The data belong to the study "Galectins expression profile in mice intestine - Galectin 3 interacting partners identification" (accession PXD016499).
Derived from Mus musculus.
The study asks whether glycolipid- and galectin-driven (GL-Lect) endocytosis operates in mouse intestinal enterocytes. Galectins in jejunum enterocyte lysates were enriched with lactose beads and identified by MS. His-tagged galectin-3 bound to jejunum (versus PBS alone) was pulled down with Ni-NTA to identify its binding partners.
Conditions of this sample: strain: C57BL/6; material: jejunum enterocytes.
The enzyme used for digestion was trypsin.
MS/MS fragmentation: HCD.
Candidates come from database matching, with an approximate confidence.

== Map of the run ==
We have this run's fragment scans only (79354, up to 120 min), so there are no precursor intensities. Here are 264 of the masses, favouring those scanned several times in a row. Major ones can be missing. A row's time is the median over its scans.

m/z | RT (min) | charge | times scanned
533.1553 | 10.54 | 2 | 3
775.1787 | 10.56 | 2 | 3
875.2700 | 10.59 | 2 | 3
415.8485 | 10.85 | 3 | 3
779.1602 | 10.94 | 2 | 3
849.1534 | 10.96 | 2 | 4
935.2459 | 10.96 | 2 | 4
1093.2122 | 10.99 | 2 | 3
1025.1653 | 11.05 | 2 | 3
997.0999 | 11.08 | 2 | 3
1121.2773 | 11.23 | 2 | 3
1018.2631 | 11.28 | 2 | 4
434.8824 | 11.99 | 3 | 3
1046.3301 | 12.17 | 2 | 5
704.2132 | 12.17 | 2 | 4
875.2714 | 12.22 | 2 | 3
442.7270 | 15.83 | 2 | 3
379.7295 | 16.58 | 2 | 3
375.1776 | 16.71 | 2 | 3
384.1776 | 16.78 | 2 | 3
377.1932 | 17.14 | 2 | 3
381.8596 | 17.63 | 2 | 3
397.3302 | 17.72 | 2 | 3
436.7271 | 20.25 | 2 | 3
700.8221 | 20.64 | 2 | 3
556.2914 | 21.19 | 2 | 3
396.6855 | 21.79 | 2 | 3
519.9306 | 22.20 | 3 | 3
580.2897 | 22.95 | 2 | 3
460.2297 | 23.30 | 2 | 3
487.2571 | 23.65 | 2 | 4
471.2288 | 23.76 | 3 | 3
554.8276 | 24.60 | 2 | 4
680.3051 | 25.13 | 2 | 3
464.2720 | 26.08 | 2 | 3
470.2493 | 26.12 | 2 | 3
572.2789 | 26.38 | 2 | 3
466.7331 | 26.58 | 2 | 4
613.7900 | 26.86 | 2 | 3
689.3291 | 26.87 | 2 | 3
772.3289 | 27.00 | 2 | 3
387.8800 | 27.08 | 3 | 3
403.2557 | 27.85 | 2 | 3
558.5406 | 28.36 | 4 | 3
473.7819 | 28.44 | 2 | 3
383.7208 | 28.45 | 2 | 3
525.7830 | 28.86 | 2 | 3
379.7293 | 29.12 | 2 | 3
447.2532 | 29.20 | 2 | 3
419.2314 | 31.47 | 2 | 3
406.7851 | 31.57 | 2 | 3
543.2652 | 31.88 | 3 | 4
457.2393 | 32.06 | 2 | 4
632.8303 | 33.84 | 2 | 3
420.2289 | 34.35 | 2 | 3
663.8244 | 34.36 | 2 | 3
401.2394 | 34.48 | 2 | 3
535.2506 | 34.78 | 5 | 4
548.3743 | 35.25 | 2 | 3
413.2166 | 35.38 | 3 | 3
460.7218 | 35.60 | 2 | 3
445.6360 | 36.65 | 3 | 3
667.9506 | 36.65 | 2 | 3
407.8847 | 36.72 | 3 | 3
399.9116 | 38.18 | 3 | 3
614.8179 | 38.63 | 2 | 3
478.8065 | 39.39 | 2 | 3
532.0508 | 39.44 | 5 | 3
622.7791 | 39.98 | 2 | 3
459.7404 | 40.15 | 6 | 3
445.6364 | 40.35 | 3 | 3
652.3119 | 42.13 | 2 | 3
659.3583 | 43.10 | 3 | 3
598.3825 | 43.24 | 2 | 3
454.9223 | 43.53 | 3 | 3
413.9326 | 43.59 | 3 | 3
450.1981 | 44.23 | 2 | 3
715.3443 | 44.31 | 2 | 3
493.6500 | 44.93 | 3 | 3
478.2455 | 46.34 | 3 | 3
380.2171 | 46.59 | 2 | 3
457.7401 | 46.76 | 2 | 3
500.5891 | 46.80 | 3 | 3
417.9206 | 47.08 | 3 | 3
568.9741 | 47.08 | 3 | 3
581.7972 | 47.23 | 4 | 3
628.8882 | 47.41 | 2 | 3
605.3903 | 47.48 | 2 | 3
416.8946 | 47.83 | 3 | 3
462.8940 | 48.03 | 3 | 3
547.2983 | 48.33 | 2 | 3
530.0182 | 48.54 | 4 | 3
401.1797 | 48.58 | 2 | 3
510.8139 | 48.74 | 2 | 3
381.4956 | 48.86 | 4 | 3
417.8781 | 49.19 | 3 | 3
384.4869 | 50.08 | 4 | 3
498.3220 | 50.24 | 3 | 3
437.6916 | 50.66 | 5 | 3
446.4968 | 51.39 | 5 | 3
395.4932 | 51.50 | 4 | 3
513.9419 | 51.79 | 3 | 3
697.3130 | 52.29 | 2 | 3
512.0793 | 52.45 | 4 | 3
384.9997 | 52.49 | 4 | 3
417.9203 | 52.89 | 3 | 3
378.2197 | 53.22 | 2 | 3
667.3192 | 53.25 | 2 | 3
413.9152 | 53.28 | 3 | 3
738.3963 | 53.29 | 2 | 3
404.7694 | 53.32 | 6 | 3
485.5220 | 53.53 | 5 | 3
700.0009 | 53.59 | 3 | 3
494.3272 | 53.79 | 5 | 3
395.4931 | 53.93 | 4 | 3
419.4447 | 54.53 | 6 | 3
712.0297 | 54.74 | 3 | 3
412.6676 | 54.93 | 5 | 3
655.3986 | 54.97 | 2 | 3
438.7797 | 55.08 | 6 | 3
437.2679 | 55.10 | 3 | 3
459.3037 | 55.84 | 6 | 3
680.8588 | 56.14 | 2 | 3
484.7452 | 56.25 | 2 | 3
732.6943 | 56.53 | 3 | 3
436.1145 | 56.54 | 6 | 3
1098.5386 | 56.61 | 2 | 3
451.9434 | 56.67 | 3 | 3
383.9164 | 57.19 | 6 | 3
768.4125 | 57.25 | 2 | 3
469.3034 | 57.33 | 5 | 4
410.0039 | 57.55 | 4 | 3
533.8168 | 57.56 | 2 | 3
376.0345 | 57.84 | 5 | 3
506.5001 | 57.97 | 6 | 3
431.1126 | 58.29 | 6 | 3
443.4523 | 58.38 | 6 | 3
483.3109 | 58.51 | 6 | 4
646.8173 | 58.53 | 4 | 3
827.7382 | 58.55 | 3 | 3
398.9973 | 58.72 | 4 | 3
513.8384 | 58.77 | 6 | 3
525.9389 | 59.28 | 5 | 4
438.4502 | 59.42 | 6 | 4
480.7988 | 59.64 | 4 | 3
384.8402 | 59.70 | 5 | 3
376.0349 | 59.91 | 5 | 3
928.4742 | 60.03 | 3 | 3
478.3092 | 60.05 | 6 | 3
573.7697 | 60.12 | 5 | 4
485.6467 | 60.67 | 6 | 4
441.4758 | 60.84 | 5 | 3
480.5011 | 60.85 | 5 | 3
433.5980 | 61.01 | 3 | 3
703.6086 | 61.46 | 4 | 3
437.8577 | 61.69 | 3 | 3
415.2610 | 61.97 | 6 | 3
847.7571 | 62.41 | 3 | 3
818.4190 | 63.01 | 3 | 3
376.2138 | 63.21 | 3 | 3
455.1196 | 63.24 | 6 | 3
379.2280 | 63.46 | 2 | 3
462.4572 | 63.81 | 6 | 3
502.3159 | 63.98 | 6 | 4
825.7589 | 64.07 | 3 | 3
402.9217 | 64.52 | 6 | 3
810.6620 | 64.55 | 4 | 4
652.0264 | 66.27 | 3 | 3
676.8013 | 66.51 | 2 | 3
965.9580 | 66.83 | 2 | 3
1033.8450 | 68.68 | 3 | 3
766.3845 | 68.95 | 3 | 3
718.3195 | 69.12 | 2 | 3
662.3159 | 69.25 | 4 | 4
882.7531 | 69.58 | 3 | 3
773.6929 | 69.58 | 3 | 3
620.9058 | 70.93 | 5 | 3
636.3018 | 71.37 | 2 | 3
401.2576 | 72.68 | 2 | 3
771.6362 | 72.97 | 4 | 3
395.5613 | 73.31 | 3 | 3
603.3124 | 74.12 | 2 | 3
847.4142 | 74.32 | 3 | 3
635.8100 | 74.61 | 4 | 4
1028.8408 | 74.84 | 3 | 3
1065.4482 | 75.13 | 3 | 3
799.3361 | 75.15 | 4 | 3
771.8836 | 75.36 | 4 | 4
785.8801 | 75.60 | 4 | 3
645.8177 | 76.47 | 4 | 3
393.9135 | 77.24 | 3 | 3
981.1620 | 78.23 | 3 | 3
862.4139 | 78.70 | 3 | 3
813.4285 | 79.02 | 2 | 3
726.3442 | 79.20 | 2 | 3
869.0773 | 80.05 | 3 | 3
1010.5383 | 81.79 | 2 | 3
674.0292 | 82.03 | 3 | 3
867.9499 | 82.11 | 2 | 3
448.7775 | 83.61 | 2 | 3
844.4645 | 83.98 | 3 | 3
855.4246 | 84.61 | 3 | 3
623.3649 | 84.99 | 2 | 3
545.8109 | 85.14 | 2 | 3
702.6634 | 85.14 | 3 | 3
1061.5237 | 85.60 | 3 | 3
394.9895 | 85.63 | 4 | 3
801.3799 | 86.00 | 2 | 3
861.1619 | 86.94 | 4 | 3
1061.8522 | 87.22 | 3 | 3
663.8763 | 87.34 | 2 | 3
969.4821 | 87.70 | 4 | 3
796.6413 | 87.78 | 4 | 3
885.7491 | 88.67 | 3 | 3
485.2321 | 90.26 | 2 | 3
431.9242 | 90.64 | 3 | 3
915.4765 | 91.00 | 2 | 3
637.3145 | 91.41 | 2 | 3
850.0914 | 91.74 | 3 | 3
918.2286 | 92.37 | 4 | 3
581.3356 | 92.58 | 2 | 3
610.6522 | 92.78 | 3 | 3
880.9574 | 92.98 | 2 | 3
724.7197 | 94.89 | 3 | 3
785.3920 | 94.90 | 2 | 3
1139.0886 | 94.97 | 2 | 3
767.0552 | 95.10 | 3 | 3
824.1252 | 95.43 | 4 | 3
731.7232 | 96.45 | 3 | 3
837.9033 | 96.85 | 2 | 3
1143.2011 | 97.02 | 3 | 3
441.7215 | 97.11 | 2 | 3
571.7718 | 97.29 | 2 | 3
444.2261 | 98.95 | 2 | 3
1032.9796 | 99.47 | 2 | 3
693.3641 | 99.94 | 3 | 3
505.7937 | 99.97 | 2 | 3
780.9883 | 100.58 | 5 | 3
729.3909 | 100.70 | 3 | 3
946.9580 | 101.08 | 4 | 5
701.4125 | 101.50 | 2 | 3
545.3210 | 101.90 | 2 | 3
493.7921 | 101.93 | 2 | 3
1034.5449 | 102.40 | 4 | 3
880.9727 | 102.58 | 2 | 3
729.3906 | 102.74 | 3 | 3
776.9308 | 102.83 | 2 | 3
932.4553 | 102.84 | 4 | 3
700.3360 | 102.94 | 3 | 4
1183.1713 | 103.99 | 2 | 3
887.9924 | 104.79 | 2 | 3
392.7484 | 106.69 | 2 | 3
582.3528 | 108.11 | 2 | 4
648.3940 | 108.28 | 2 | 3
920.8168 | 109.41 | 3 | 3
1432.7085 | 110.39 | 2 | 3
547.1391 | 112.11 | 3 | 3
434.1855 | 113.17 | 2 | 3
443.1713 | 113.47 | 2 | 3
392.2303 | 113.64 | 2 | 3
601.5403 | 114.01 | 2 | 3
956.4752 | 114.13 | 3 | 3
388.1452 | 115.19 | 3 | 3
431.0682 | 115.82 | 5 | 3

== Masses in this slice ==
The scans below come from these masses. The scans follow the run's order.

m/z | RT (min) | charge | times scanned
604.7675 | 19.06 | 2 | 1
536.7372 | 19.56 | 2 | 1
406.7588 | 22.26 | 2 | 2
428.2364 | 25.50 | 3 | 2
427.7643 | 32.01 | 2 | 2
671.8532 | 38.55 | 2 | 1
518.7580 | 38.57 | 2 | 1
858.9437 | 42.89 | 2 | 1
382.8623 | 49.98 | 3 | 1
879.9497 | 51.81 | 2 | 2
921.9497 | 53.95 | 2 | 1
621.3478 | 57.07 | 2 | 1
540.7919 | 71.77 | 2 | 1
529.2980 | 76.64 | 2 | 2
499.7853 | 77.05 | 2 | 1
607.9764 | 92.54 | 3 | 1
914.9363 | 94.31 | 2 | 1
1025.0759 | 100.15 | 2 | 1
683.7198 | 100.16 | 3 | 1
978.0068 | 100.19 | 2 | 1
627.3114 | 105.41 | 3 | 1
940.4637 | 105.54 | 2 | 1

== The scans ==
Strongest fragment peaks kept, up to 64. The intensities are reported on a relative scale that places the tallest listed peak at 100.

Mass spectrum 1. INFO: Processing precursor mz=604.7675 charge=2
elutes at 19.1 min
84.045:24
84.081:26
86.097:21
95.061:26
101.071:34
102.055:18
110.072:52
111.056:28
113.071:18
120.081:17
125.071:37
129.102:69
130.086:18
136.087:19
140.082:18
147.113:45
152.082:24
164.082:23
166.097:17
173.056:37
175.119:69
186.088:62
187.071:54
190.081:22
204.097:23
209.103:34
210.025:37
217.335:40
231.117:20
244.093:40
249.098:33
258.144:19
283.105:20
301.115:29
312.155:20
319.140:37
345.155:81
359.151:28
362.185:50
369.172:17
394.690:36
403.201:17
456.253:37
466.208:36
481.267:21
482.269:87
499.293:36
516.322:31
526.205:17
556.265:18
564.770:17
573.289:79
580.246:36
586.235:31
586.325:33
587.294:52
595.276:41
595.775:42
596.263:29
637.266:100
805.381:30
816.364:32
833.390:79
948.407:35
Annotation: 637.27 is b6, 833.39 is b8, 186.09 is y2-H2O, 187.07 is y2-NH3, 110.07 is imm H, 244.09 is y3-NH3, 319.14 is b6 2+, 466.21 is b4, 580.25 is b5, 948.41 is b9, 101.07 is imm Q, 209.10 is b2, 816.36 is b8-NH3, 301.12 is int(DGQ), 359.15 is b7-NH3 2+, 84.05 is imm E-H2O, 204.10 is y2, 312.16 is int(PVD), 102.06 is imm E
First choice: HAEQNGPVDGQG
Est. probability: 99%

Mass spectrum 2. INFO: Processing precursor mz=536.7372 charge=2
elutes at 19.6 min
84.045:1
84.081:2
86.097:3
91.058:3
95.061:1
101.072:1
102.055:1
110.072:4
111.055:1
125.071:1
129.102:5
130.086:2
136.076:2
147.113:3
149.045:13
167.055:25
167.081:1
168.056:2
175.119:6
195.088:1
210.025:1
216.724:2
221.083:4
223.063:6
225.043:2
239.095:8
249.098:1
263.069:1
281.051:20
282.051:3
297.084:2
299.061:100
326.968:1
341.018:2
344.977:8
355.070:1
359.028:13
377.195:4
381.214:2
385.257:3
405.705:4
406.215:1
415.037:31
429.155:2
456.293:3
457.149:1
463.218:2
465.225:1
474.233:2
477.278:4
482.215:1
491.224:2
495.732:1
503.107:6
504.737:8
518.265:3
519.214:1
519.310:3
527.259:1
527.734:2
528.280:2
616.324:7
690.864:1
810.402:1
Annotation: 504.74 is prec-CH4SO 2+, 616.32 is y5, 175.12 is y1, 110.07 is imm H, 405.71 is y7 2+, 377.20 is y6 2+, 385.26 is y3, 86.10 is imm L/I, 456.29 is y4, 463.22 is y8 2+, 429.16 is a4, 527.73 is prec-H2O 2+, 810.40 is y7, 263.07 is b2, 457.15 is b4
First choice: M[Oxidation]DGHC[Carbamidomethyl]APLR
Est. probability: 90%

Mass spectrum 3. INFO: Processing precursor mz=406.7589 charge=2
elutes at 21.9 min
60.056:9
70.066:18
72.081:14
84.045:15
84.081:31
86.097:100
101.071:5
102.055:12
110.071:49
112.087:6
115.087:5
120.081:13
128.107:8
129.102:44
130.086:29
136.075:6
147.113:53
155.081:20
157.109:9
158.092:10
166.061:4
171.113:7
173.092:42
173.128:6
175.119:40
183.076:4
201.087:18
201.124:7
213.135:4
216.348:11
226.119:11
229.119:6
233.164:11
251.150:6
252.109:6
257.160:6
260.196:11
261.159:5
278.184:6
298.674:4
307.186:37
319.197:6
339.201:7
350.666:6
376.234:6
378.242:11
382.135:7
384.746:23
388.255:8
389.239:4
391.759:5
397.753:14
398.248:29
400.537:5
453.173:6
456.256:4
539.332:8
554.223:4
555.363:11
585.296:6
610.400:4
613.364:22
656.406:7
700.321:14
Annotation: 86.10 is imm L/I, 175.12 is y1, 398.25 is prec-NH3 2+, 70.07 is imm P, 397.75 is prec-H2O 2+, 72.08 is imm V, 555.36 is y5, 158.09 is y1-NH3, 157.11 is y1-H2O, 539.33 is b5, 656.41 is y6, 257.16 is y2-NH3, 278.18 is y5 2+, 112.09 is imm R-NH3, 261.16 is b5-H2O 2+
First choice: RTPIAVR
Est. probability: 98%

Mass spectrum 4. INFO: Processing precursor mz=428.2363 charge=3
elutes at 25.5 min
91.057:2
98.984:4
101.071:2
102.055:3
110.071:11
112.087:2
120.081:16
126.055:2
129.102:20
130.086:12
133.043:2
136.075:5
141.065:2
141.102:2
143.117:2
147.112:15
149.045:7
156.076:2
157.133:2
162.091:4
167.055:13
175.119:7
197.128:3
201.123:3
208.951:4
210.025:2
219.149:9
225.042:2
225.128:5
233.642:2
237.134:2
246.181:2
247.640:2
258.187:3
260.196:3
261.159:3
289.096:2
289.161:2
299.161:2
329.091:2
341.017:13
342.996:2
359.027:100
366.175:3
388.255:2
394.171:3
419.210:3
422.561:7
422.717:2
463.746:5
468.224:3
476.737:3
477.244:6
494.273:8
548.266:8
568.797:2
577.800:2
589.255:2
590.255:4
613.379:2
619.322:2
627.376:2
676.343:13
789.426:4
Annotation: 129.10 is y1-H2O, 147.11 is y1, 676.34 is y7, 130.09 is y1-NH3, 110.07 is imm H, 494.27 is b4, 422.56 is prec-NH3 3+, 477.24 is b4-NH3, 463.75 is y9 2+, 789.43 is y8, 468.22 is b9-NH3 2+, 260.20 is y2, 366.18 is int(EVH), 102.06 is imm E, 476.74 is b9 2+, 133.04 is imm C(cam), 619.32 is y6, 568.80 is b11 2+, 388.26 is y4, 289.10 is int(GAC[Carbamidomethyl]), 247.64 is b4 2+, 577.80 is y11 2+
First choice: KEVHLGAC[Carbamidomethyl]GALK
Est. probability: 99%

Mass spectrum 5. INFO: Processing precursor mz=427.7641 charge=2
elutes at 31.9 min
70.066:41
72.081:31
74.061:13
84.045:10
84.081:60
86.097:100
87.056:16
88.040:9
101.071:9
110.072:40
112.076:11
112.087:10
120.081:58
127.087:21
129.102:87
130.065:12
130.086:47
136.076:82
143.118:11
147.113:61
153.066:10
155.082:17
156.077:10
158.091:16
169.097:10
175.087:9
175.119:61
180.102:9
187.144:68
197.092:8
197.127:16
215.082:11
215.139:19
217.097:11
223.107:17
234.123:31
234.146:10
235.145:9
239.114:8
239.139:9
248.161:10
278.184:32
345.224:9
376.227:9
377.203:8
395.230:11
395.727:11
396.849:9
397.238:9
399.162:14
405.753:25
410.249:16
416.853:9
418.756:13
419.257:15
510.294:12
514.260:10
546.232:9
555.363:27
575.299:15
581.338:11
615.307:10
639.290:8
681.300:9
Annotation: 86.10 is imm L/I, 175.12 is y1, 70.07 is imm P, 278.18 is y5 2+, 72.08 is imm V, 555.36 is y5, 158.09 is y1-NH3, 418.76 is prec-H2O 2+, 74.06 is imm T, 581.34 is b5, 112.09 is imm R-NH3, 345.22 is y3
First choice: [Acetyl]-RTPIAVR
Est. probability: 25%
Close rivals: anything else (confidence 75%)

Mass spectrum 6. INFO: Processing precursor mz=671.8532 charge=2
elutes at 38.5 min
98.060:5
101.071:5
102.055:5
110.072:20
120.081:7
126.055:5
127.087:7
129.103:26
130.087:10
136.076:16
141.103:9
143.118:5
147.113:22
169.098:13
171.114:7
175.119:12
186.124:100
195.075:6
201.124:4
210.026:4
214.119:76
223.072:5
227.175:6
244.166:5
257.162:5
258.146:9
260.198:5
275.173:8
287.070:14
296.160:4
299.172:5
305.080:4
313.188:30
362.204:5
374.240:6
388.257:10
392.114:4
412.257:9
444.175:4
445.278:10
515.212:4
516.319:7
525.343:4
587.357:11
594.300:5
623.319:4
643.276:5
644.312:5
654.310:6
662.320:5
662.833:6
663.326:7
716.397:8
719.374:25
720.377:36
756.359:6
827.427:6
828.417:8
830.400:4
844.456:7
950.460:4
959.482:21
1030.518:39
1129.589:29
Annotation: 186.12 is a2, 214.12 is b2, 1030.52 is y9, 313.19 is b3, 1129.59 is y10, 129.10 is y1-H2O, 147.11 is y1, 959.48 is y8, 587.36 is y5, 130.09 is y1-NH3, 388.26 is y3, 258.15 is y2-NH3, 275.17 is y2, 716.40 is y6, 844.46 is y7, 171.11 is int(VA), 516.32 is y4, 827.43 is y7-NH3, 756.36 is b7, 101.07 is imm Q, 143.12 is int(VA-CO), 102.06 is imm E, 257.16 is y2-H2O, 444.18 is int(ADQE), 296.16 is b3-NH3
First choice: NVVADQEAQIQK
Est. probability: 99%

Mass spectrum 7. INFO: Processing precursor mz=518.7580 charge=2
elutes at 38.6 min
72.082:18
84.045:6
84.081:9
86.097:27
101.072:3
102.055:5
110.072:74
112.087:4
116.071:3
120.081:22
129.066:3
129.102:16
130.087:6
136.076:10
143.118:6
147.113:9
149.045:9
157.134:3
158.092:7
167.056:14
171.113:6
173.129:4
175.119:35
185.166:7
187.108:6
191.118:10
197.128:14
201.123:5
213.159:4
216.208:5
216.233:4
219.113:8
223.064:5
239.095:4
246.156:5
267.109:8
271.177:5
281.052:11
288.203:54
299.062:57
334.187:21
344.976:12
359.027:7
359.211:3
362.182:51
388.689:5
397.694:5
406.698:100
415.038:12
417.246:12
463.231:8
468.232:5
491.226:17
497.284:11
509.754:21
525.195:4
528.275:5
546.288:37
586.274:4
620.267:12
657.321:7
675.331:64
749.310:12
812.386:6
Annotation: 406.70 is y6 2+, 110.07 is imm H, 675.33 is y5, 288.20 is y2, 362.18 is b3, 546.29 is y4, 175.12 is y1, 86.10 is imm L/I, 509.75 is prec-H2O 2+, 334.19 is a3, 491.23 is b4, 197.13 is a2, 417.25 is y3, 749.31 is b6, 620.27 is b5, 463.23 is a4, 267.11 is int(HE), 657.32 is y5-H2O, 158.09 is y1-NH3, 84.05 is a1, 812.39 is y6, 397.69 is y6-H2O 2+, 271.18 is y2-NH3, 528.28 is y4-H2O, 102.06 is imm E, 525.20 is int(HEEE), 112.09 is imm R-NH3, 101.07 is imm Q
First choice: [Gln->pyro-Glu]-QIHEEEIR
Est. probability: 99%

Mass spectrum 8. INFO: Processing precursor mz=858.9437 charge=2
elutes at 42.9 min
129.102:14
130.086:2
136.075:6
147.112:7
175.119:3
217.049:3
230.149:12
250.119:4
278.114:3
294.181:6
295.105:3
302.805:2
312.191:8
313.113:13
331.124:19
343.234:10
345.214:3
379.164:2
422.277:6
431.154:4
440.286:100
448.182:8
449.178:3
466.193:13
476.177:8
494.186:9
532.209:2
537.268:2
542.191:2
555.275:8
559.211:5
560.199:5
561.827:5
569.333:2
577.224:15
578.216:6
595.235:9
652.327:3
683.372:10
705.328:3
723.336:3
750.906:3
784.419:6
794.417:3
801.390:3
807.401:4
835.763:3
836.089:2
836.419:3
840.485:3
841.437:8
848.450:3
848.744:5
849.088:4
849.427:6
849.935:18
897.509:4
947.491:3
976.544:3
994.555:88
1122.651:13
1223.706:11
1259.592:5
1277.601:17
Annotation: 440.29 is y4, 994.56 is y10, 331.12 is b3, 849.94 is prec-H2O 2+, 1277.60 is b12, 577.22 is b5-H2O, 129.10 is y1-H2O, 313.11 is b3-H2O, 1122.65 is y11, 466.19 is a4, 230.15 is int(TK), 1223.71 is y12, 343.23 is y3, 494.19 is b4, 595.24 is b5, 555.28 is int(PGGTLE), 476.18 is b4-H2O, 147.11 is y1, 578.22 is b5-NH3, 294.18 is int(PPV), 136.08 is imm Y, 422.28 is y4-H2O, 1259.59 is b12-H2O, 561.83 is y11 2+, 897.51 is y9, 250.12 is int(NY-CO), 278.11 is int(NY), 840.49 is y8, 750.91 is y14 2+, 976.54 is y10-H2O, 794.42 is y15 2+, 723.34 is b6, 705.33 is b6-H2O, 379.16 is int(NYT), 569.33 is y5, 130.09 is y1-NH3
First choice: ESNYTKPGGTLEPPVK
Est. probability: 99%

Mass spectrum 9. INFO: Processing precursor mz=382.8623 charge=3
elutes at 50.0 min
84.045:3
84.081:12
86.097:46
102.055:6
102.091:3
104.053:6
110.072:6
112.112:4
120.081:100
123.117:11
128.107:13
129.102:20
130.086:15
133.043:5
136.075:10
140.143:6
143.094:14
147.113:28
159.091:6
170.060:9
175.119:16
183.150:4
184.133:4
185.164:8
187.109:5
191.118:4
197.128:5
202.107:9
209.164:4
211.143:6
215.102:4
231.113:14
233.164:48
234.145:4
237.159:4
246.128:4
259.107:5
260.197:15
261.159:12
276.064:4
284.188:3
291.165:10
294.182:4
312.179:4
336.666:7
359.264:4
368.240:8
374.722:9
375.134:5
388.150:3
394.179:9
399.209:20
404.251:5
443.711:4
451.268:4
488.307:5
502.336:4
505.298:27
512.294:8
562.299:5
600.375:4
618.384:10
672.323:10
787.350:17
Annotation: 120.08 is imm F, 233.16 is a2, 86.10 is imm L/I, 399.21 is y3, 787.35 is y6, 175.12 is y1, 261.16 is b2, 672.32 is y5, 394.18 is y6 2+, 512.29 is y4, 336.67 is y5 2+, 110.07 is imm H, 133.04 is imm C(cam), 375.13 is int(VDC[Carbamidomethyl]), 187.11 is int(VD-CO), 443.71 is y7 2+, 312.18 is y2, 276.06 is int(DC[Carbamidomethyl]), 215.10 is int(VD)
First choice: FIVDC[Carbamidomethyl]ISHR
Est. probability: 99%

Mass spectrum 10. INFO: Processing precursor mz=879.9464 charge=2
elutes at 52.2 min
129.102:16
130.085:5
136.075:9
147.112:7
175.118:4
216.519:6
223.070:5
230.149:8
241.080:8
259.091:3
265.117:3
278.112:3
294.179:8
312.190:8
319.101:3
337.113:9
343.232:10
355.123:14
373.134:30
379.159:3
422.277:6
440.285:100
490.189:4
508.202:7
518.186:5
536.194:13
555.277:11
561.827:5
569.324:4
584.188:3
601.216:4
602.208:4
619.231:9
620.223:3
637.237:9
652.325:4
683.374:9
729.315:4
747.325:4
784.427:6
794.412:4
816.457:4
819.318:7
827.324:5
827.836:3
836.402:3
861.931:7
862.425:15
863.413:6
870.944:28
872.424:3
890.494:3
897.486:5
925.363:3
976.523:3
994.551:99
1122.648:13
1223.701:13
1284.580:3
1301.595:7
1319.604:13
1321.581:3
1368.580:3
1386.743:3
Compared with scan 8, this peptide measures about 42.01 Da heavier. The peaks in common include that scan's y3, y4, y5, y10, y11, y11 2+, y12 and y15 2+. Moved by the same mass: that scan's b3 to 373.13, b4 to 536.19, b5 to 637.24, b12 to 1319.60.
Annotation: 440.29 is y4, 994.55 is y10, 373.13 is b3, 870.94 is prec-H2O 2+, 129.10 is y1-H2O, 355.12 is b3-H2O, 1319.60 is b12, 1223.70 is y12, 1122.65 is y11, 536.19 is b4, 555.28 is int(PGGTLE), 343.23 is y3, 637.24 is b5, 136.08 is imm Y, 619.23 is b5-H2O, 230.15 is int(TK), 241.08 is b2-H2O, 294.18 is int(PPV), 147.11 is y1, 508.20 is a4, 1301.60 is b12-H2O, 422.28 is y4-H2O, 518.19 is b4-H2O, 561.83 is y11 2+, 130.09 is y1-NH3, 569.32 is y5, 747.33 is b6-H2O, 794.41 is y15 2+, 620.22 is b5-NH3, 265.12 is int(YT), 379.16 is int(NYT), 278.11 is int(NY), 259.09 is b2, 1386.74 is y13
First choice: [Acetyl]-ESNYTKPGGTLEPPVK
Est. probability: 80%
Close rivals: anything else (confidence 20%)

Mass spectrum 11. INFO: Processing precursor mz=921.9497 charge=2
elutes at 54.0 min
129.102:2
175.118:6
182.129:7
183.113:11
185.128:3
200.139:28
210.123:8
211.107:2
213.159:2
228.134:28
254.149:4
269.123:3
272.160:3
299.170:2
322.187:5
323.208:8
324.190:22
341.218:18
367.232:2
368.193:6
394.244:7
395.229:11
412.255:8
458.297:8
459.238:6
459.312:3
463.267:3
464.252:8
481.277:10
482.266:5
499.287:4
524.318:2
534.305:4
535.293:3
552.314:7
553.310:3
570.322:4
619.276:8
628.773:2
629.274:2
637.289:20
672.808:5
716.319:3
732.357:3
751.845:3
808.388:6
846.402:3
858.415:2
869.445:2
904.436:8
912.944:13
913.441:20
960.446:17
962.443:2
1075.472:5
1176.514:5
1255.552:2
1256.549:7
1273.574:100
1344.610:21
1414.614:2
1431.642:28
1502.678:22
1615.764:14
Annotation: 1273.57 is y10, 200.14 is a2, 1431.64 is y12, 228.13 is b2, 324.19 is b3-NH3, 1502.68 is y13, 1344.61 is y11, 637.29 is y10 2+, 913.44 is prec-NH3 2+, 341.22 is b3, 960.45 is y7, 1615.76 is y14, 912.94 is prec-H2O 2+, 395.23 is b4-NH3, 481.28 is b5-H2O, 210.12 is b2-H2O, 323.21 is b3-H2O, 412.26 is b4, 619.28 is y4, 1256.55 is y10-NH3, 552.31 is b6-H2O, 394.24 is b4-H2O, 808.39 is y14 2+, 175.12 is y1, 1176.51 is y9, 322.19 is y2, 1075.47 is y8, 672.81 is y11 2+, 254.15 is int(LAS-H2O), 499.29 is b5, 570.32 is b6, 751.85 is y13 2+, 732.36 is y5, 272.16 is int(LAS), 185.13 is int(LA), 716.32 is y12 2+, 846.40 is y6, 629.27 is y10-NH3 2+ isotope, 628.77 is y10-NH3 2+, 1255.55 is y10-H2O, 213.16 is int(VL), 211.11 is b2-NH3, 1414.61 is y12-NH3
First choice: QVLASAPTDNNLC[Carbamidomethyl]HFR
Est. probability: 99%

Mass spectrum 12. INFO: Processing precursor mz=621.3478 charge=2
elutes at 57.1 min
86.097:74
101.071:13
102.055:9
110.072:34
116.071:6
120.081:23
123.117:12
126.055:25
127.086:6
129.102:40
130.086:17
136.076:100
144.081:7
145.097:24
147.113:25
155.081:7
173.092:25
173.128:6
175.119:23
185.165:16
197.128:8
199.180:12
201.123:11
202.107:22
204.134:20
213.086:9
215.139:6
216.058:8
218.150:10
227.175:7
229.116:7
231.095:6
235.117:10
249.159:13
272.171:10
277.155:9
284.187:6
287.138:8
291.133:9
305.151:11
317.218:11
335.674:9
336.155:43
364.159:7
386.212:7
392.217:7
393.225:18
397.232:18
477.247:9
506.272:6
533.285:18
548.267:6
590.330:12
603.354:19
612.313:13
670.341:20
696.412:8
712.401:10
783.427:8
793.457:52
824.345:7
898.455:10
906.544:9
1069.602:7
Annotation: 136.08 is imm Y, 86.10 is imm L/I, 793.46 is y7, 336.16 is b3, 129.10 is y1-H2O, 110.07 is imm H, 147.11 is y1, 173.09 is b2, 145.10 is a2, 204.13 is y2, 397.23 is y7 2+, 130.09 is y1-NH3, 249.16 is int(YL-CO), 590.33 is int(PHELL), 199.18 is int(LL-CO), 317.22 is y3, 235.12 is int(PH), 477.25 is int(LPHE), 102.06 is imm E, 906.54 is y8, 277.16 is int(YL), 227.18 is int(LL), 1069.60 is y9, 364.16 is int(PHE), 155.08 is b2-H2O
First choice: TAYLPHELLGK
Est. probability: 99%

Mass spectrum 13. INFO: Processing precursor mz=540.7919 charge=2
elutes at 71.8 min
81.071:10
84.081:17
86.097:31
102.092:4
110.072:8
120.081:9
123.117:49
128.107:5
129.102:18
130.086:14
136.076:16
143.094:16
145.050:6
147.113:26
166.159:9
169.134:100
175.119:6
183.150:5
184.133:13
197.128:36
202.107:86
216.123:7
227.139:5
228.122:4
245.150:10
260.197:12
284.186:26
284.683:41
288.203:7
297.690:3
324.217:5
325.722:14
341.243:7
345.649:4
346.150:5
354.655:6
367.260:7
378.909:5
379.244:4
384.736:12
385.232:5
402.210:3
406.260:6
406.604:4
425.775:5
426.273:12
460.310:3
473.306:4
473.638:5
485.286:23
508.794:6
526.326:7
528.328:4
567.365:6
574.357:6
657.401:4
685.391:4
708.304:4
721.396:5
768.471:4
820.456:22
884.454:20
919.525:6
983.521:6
Annotation: 169.13 is a2, 197.13 is b2, 86.10 is imm L/I, 147.11 is y1, 820.46 is y7-CH4SO, 884.45 is y7, 129.10 is y1-H2O, 84.08 is imm K-NH3, 136.08 is imm Y, 130.09 is y1-NH3, 260.20 is y2, 983.52 is y8, 574.36 is y5, 919.53 is y8-CH4SO, 508.79 is prec-CH4SO 2+, 721.40 is y6, 708.30 is b6, 460.31 is y4
First choice: PVYM[Oxidation]NSLLK
Est. probability: 99%

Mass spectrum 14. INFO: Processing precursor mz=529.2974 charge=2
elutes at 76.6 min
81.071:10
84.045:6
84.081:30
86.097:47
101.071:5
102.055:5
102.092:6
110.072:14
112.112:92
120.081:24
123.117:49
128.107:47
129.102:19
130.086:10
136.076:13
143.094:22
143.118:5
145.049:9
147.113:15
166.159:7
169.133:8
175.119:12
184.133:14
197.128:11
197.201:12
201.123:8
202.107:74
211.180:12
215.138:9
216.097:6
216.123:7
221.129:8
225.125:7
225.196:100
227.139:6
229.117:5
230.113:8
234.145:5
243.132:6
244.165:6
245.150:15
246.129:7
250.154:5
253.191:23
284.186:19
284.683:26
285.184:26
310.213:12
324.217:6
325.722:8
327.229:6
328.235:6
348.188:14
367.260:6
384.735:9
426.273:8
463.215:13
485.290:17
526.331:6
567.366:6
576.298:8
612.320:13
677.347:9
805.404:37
Annotation: 225.20 is a2, 112.11 is a1, 86.10 is imm L/I, 805.40 is y8, 84.08 is imm K-NH3, 253.19 is b2, 129.10 is y1-H2O, 147.11 is y1, 348.19 is y3, 463.22 is y4, 310.21 is b3, 130.09 is y1-NH3, 677.35 is y6, 576.30 is y5, 230.11 is int(GAT), 234.15 is y2
First choice: [Delta:H(2)C(2)]-ILGATIDNSK
Est. probability: 80%
Close rivals: anything else (confidence 20%)

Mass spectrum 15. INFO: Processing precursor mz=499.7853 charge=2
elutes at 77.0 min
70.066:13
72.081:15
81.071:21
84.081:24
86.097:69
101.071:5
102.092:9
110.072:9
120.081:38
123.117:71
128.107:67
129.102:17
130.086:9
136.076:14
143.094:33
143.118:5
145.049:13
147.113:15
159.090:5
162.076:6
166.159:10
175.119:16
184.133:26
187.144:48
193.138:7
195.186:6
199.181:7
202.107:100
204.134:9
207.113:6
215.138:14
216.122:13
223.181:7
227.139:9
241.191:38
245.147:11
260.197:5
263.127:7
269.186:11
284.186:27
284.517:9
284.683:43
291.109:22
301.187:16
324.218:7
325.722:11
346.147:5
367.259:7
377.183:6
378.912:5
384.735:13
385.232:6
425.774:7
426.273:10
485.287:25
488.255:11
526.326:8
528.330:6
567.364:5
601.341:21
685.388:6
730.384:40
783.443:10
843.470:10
Annotation: 86.10 is imm L/I, 128.11 is a1, 730.38 is y6, 241.19 is a2, 601.34 is y5, 175.12 is y1, 269.19 is b2, 488.26 is y4, 843.47 is y7, 101.07 is imm Q
First choice: [Acetyl]-LLELQNAR
Est. probability: 65%
Close rivals: anything else (confidence 35%)

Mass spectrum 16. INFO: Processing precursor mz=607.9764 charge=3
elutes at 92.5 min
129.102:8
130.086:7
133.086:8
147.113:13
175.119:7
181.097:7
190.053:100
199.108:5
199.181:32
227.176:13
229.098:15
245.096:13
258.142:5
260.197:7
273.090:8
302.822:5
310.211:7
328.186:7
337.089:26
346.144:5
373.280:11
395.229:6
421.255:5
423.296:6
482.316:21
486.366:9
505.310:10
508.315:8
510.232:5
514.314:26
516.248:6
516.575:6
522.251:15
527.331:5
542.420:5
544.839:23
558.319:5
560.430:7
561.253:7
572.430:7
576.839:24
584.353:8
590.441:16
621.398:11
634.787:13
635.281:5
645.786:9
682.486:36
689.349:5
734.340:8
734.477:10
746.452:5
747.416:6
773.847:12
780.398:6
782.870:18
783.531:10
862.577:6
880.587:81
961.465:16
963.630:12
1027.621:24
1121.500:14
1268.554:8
Annotation: 199.18 is a2, 961.47 is y8, 1121.50 is y9, 227.18 is b2, 634.79 is y10 2+, 1268.55 is y10, 561.25 is y9 2+, 175.12 is y1, 558.32 is y4, 689.35 is y5, 421.26 is y3
First choice: LILDVFC[Carbamidomethyl]GSQMHFVR
Est. probability: 90%

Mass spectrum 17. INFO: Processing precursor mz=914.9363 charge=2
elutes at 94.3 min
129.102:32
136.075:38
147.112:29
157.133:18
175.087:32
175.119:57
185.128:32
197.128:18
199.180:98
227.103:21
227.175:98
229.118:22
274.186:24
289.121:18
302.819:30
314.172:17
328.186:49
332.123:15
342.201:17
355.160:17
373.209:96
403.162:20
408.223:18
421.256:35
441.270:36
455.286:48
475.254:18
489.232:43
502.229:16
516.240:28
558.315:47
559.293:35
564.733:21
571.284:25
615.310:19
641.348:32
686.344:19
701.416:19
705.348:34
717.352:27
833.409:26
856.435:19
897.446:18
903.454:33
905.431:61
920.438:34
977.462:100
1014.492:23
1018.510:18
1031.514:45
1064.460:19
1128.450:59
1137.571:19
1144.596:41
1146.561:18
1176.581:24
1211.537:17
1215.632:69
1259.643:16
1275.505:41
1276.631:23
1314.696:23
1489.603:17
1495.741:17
Against scan 16, the neutral mass is about 6.95 Da heavier. Recurring here: scan 16's b2, y1, y3 and y4. Moved by the same mass, divided by the ion's charge: scan 16's y9 to 1128.45, y9 2+ to 564.73, y10 to 1275.51.
Annotation: 977.46 is y8, 227.18 is b2, 199.18 is a2, 1128.45 is y9, 175.12 is y1, 328.19 is int(LDV), 455.29 is b4, 558.32 is y4, 489.23 is y8 2+, 1275.51 is y10, 441.27 is int(ILDV), 421.26 is y3, 705.35 is y5, 920.44 is y7, 641.35 is y5-CH4SO, 833.41 is y6, 274.19 is y2, 564.73 is y9 2+, 1064.46 is y9-CH4SO, 856.44 is y7-CH4SO, 701.42 is b6, 475.25 is int(LDVF), 1489.60 is y12, 342.20 is int(ILD)
First choice: LILDVFC[Trioxidation]GSQM[Oxidation]HFVR
Est. probability: 90%

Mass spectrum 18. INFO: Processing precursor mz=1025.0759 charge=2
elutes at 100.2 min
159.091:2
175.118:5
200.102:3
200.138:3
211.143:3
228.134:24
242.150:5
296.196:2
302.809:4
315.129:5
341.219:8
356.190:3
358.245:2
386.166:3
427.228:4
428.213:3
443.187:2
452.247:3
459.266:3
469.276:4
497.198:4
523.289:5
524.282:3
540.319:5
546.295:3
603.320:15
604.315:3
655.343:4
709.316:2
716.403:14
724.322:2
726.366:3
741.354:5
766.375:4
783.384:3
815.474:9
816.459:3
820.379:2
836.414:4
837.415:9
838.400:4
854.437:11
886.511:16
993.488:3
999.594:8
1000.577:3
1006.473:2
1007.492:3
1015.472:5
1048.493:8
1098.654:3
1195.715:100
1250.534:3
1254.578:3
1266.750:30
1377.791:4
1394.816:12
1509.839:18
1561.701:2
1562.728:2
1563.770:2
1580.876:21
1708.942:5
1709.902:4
Annotation: 1195.72 is y13, 1266.75 is y14, 228.13 is b2, 1580.88 is y17, 1509.84 is y16, 886.51 is y10, 603.32 is y7, 716.40 is y8, 1394.82 is y15, 854.44 is b8, 837.42 is b8-NH3, 815.47 is y9, 341.22 is b3, 999.59 is y11, 1708.94 is y18, 315.13 is int(QAD), 242.15 is int(IQ), 523.29 is b5-NH3, 175.12 is y1, 540.32 is b5, 655.34 is b6, 766.38 is b7-NH3, 427.23 is int(NIQA), 1377.79 is y15-NH3, 469.28 is b4, 356.19 is int(NIQ), 546.30 is y6, 428.21 is int(IQAD), 459.27 is y5, 386.17 is int(ADQA), 200.10 is int(QA), 200.14 is a2, 452.25 is b4-NH3, 1098.65 is y12, 443.19 is int(QADQ)
First choice: LNIQADQAPVIAVLGSGGGLR
Est. probability: 99%

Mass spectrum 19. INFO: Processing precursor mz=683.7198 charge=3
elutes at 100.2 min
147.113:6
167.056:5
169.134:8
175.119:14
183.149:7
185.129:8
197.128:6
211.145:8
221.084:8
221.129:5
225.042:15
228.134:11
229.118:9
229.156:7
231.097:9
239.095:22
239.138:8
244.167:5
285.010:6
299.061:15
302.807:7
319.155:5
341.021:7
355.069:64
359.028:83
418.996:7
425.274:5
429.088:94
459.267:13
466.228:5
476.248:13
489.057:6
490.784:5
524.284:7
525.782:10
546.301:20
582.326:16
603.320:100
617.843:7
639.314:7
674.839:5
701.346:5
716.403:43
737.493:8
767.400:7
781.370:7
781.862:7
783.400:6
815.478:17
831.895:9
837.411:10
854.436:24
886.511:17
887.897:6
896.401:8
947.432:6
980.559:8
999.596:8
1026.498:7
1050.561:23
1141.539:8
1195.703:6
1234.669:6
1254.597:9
Same neutral mass as scan 18, in a different charge state and at about the same time. The peaks in common include that scan's y5, y6, y7, y8, y9, y10, y11 and y13.
Annotation: 603.32 is y7, 716.40 is y8, 854.44 is b8, 1050.56 is b10, 546.30 is y6, 815.48 is y9, 886.51 is y10, 175.12 is y1, 459.27 is y5, 228.13 is b2, 837.41 is b8-NH3, 999.60 is y11, 1234.67 is b12, 783.40 is b7, 1195.70 is y13
First choice: LNIQADQAPVIAVLGSGGGLR
Est. probability: 99%

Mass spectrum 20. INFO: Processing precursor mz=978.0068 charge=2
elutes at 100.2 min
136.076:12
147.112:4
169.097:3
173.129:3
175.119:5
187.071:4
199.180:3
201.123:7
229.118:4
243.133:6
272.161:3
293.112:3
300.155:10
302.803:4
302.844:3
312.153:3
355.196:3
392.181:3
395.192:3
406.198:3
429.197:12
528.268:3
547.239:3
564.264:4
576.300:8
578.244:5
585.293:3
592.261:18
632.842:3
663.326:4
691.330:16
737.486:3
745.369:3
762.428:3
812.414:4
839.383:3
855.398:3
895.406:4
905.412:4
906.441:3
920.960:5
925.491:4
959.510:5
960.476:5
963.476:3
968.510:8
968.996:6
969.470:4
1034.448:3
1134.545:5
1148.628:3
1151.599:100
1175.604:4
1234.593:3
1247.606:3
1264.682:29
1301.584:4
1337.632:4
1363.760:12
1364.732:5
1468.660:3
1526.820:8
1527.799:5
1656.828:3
Annotation: 1151.60 is y9, 1264.68 is y10, 592.26 is b5, 691.33 is b6, 136.08 is imm Y, 429.20 is b4, 1363.76 is y11, 300.16 is b3, 576.30 is y9 2+, 1526.82 is y12, 969.00 is prec-H2O 2+, 243.13 is int(LE), 175.12 is y1, 564.26 is a5, 187.07 is b2, 812.41 is y6, 632.84 is y10 2+, 585.29 is y4, 406.20 is int(LEY), 392.18 is int(EYV), 272.16 is a3, 293.11 is int(EY)
First choice: DALEYVIPELNIHC[Carbamidomethyl]LR
Est. probability: 99%

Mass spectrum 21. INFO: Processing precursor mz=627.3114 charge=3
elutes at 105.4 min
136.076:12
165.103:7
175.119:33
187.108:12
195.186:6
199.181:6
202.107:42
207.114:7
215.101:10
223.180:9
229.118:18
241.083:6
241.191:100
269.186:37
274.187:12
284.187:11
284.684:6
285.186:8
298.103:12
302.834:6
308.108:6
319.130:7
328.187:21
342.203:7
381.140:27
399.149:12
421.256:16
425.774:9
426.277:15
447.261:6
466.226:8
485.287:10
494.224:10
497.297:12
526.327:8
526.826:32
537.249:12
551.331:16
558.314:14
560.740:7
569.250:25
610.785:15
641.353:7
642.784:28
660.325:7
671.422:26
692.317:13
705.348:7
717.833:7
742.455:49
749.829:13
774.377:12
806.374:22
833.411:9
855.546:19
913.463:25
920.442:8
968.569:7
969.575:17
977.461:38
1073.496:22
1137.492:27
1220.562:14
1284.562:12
Compared with scan 17, the neutral mass is about 51.05 Da heavier. The peaks in common include scan 17's y1, y2, y3, y4, y5, y6, y7 and y8.
Annotation: 241.19 is a2, 977.46 is y8, 269.19 is b2, 175.12 is y1, 642.78 is y10 2+, 1137.49 is y9, 913.46 is y8-CH4SO, 569.25 is y9 2+, 1073.50 is y9-CH4SO, 806.37 is y13 2+, 328.19 is int(LDV), 229.12 is int(LD), 421.26 is y3, 610.79 is y10-CH4SO 2+, 558.31 is y4, 1220.56 is y10-CH4SO, 749.83 is y12 2+, 692.32 is y11 2+, 774.38 is y13-CH4SO 2+, 274.19 is y2, 537.25 is y9-CH4SO 2+, 1284.56 is y10, 497.30 is b4, 187.11 is int(DV-CO), 215.10 is int(DV), 833.41 is y6, 920.44 is y7, 705.35 is y5, 560.74 is y9-NH3 2+, 342.20 is int(ILD), 717.83 is y12-CH4SO 2+, 641.35 is y5-CH4SO, 308.11 is int(FC[Carbamidomethyl])
First choice: [Acetyl]-LILDVFC[Carbamidomethyl]GSQM[Oxidation]HFVR
Est. probability: 70%
Close rivals: anything else (confidence 30%)

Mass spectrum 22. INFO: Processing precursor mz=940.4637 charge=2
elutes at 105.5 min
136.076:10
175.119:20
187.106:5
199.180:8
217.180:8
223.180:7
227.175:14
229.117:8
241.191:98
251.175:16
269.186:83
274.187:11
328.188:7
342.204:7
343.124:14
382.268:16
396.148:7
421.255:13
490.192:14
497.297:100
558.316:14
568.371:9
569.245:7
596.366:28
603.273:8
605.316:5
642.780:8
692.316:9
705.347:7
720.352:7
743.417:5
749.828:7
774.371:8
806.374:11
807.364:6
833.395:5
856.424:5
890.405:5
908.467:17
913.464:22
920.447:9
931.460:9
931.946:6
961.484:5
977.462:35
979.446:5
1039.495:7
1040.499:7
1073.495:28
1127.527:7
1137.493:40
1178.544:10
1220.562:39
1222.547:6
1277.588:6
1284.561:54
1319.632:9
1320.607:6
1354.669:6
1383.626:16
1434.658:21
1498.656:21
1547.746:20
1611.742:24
Relative to scan 17, this peptide measures about 51.05 Da heavier. The peaks in common include scan 17's y1, y2, y3, y4, y5, y7 and y8.
Annotation: 497.30 is b4, 241.19 is a2, 269.19 is b2, 1284.56 is y10, 1137.49 is y9, 1220.56 is y10-CH4SO, 977.46 is y8, 1073.50 is y9-CH4SO, 596.37 is b5, 1611.74 is y13, 913.46 is y8-CH4SO, 1498.66 is y12, 1434.66 is y12-CH4SO, 175.12 is y1, 1547.75 is y13-CH4SO, 908.47 is prec-CH4SO 2+, 1383.63 is y11, 251.18 is b2-H2O, 382.27 is b3, 558.32 is y4, 227.18 is int(IL), 421.26 is y3, 274.19 is y2, 806.37 is y13 2+, 692.32 is y11 2+, 920.45 is y7, 931.46 is prec-H2O 2+, 1319.63 is y11-CH4SO, 568.37 is a5, 229.12 is int(LD), 199.18 is int(IL-CO), 642.78 is y10 2+, 774.37 is y13-CH4SO 2+, 749.83 is y12 2+, 569.25 is y9 2+, 328.19 is int(LDV), 705.35 is y5, 342.20 is int(ILD), 931.95 is prec-NH3 2+
First choice: [Acetyl]-LILDVFC[Carbamidomethyl]GSQM[Oxidation]HFVR
Est. probability: 80%
Close rivals: anything else (confidence 20%)

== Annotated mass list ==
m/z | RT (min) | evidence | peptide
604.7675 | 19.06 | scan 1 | HAEQNGPVDGQG
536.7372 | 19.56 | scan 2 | M[Oxidation]DGHC[Carbamidomethyl]APLR
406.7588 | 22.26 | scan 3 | RTPIAVR
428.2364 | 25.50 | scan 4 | KEVHLGAC[Carbamidomethyl]GALK
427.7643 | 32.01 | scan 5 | [Acetyl]-RTPIAVR (only a guess)
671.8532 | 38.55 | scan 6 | NVVADQEAQIQK
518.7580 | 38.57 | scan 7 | [Gln->pyro-Glu]-QIHEEEIR
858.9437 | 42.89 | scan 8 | ESNYTKPGGTLEPPVK
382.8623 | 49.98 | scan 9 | FIVDC[Carbamidomethyl]ISHR
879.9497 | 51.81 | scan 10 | [Acetyl]-ESNYTKPGGTLEPPVK (uncertain)
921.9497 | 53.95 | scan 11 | QVLASAPTDNNLC[Carbamidomethyl]HFR
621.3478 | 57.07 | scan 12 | TAYLPHELLGK
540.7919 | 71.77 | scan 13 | PVYM[Oxidation]NSLLK
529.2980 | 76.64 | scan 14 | [Delta:H(2)C(2)]-ILGATIDNSK (uncertain)
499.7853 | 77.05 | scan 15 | [Acetyl]-LLELQNAR (uncertain)
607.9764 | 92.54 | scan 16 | LILDVFC[Carbamidomethyl]GSQMHFVR
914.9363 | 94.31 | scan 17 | LILDVFC[Trioxidation]GSQM[Oxidation]HFVR
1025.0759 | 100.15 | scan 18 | LNIQADQAPVIAVLGSGGGLR
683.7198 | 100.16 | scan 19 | LNIQADQAPVIAVLGSGGGLR
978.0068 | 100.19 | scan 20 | DALEYVIPELNIHC[Carbamidomethyl]LR
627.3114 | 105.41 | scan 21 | [Acetyl]-LILDVFC[Carbamidomethyl]GSQM[Oxidation]HFVR (uncertain)
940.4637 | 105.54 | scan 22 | [Acetyl]-LILDVFC[Carbamidomethyl]GSQM[Oxidation]HFVR (uncertain)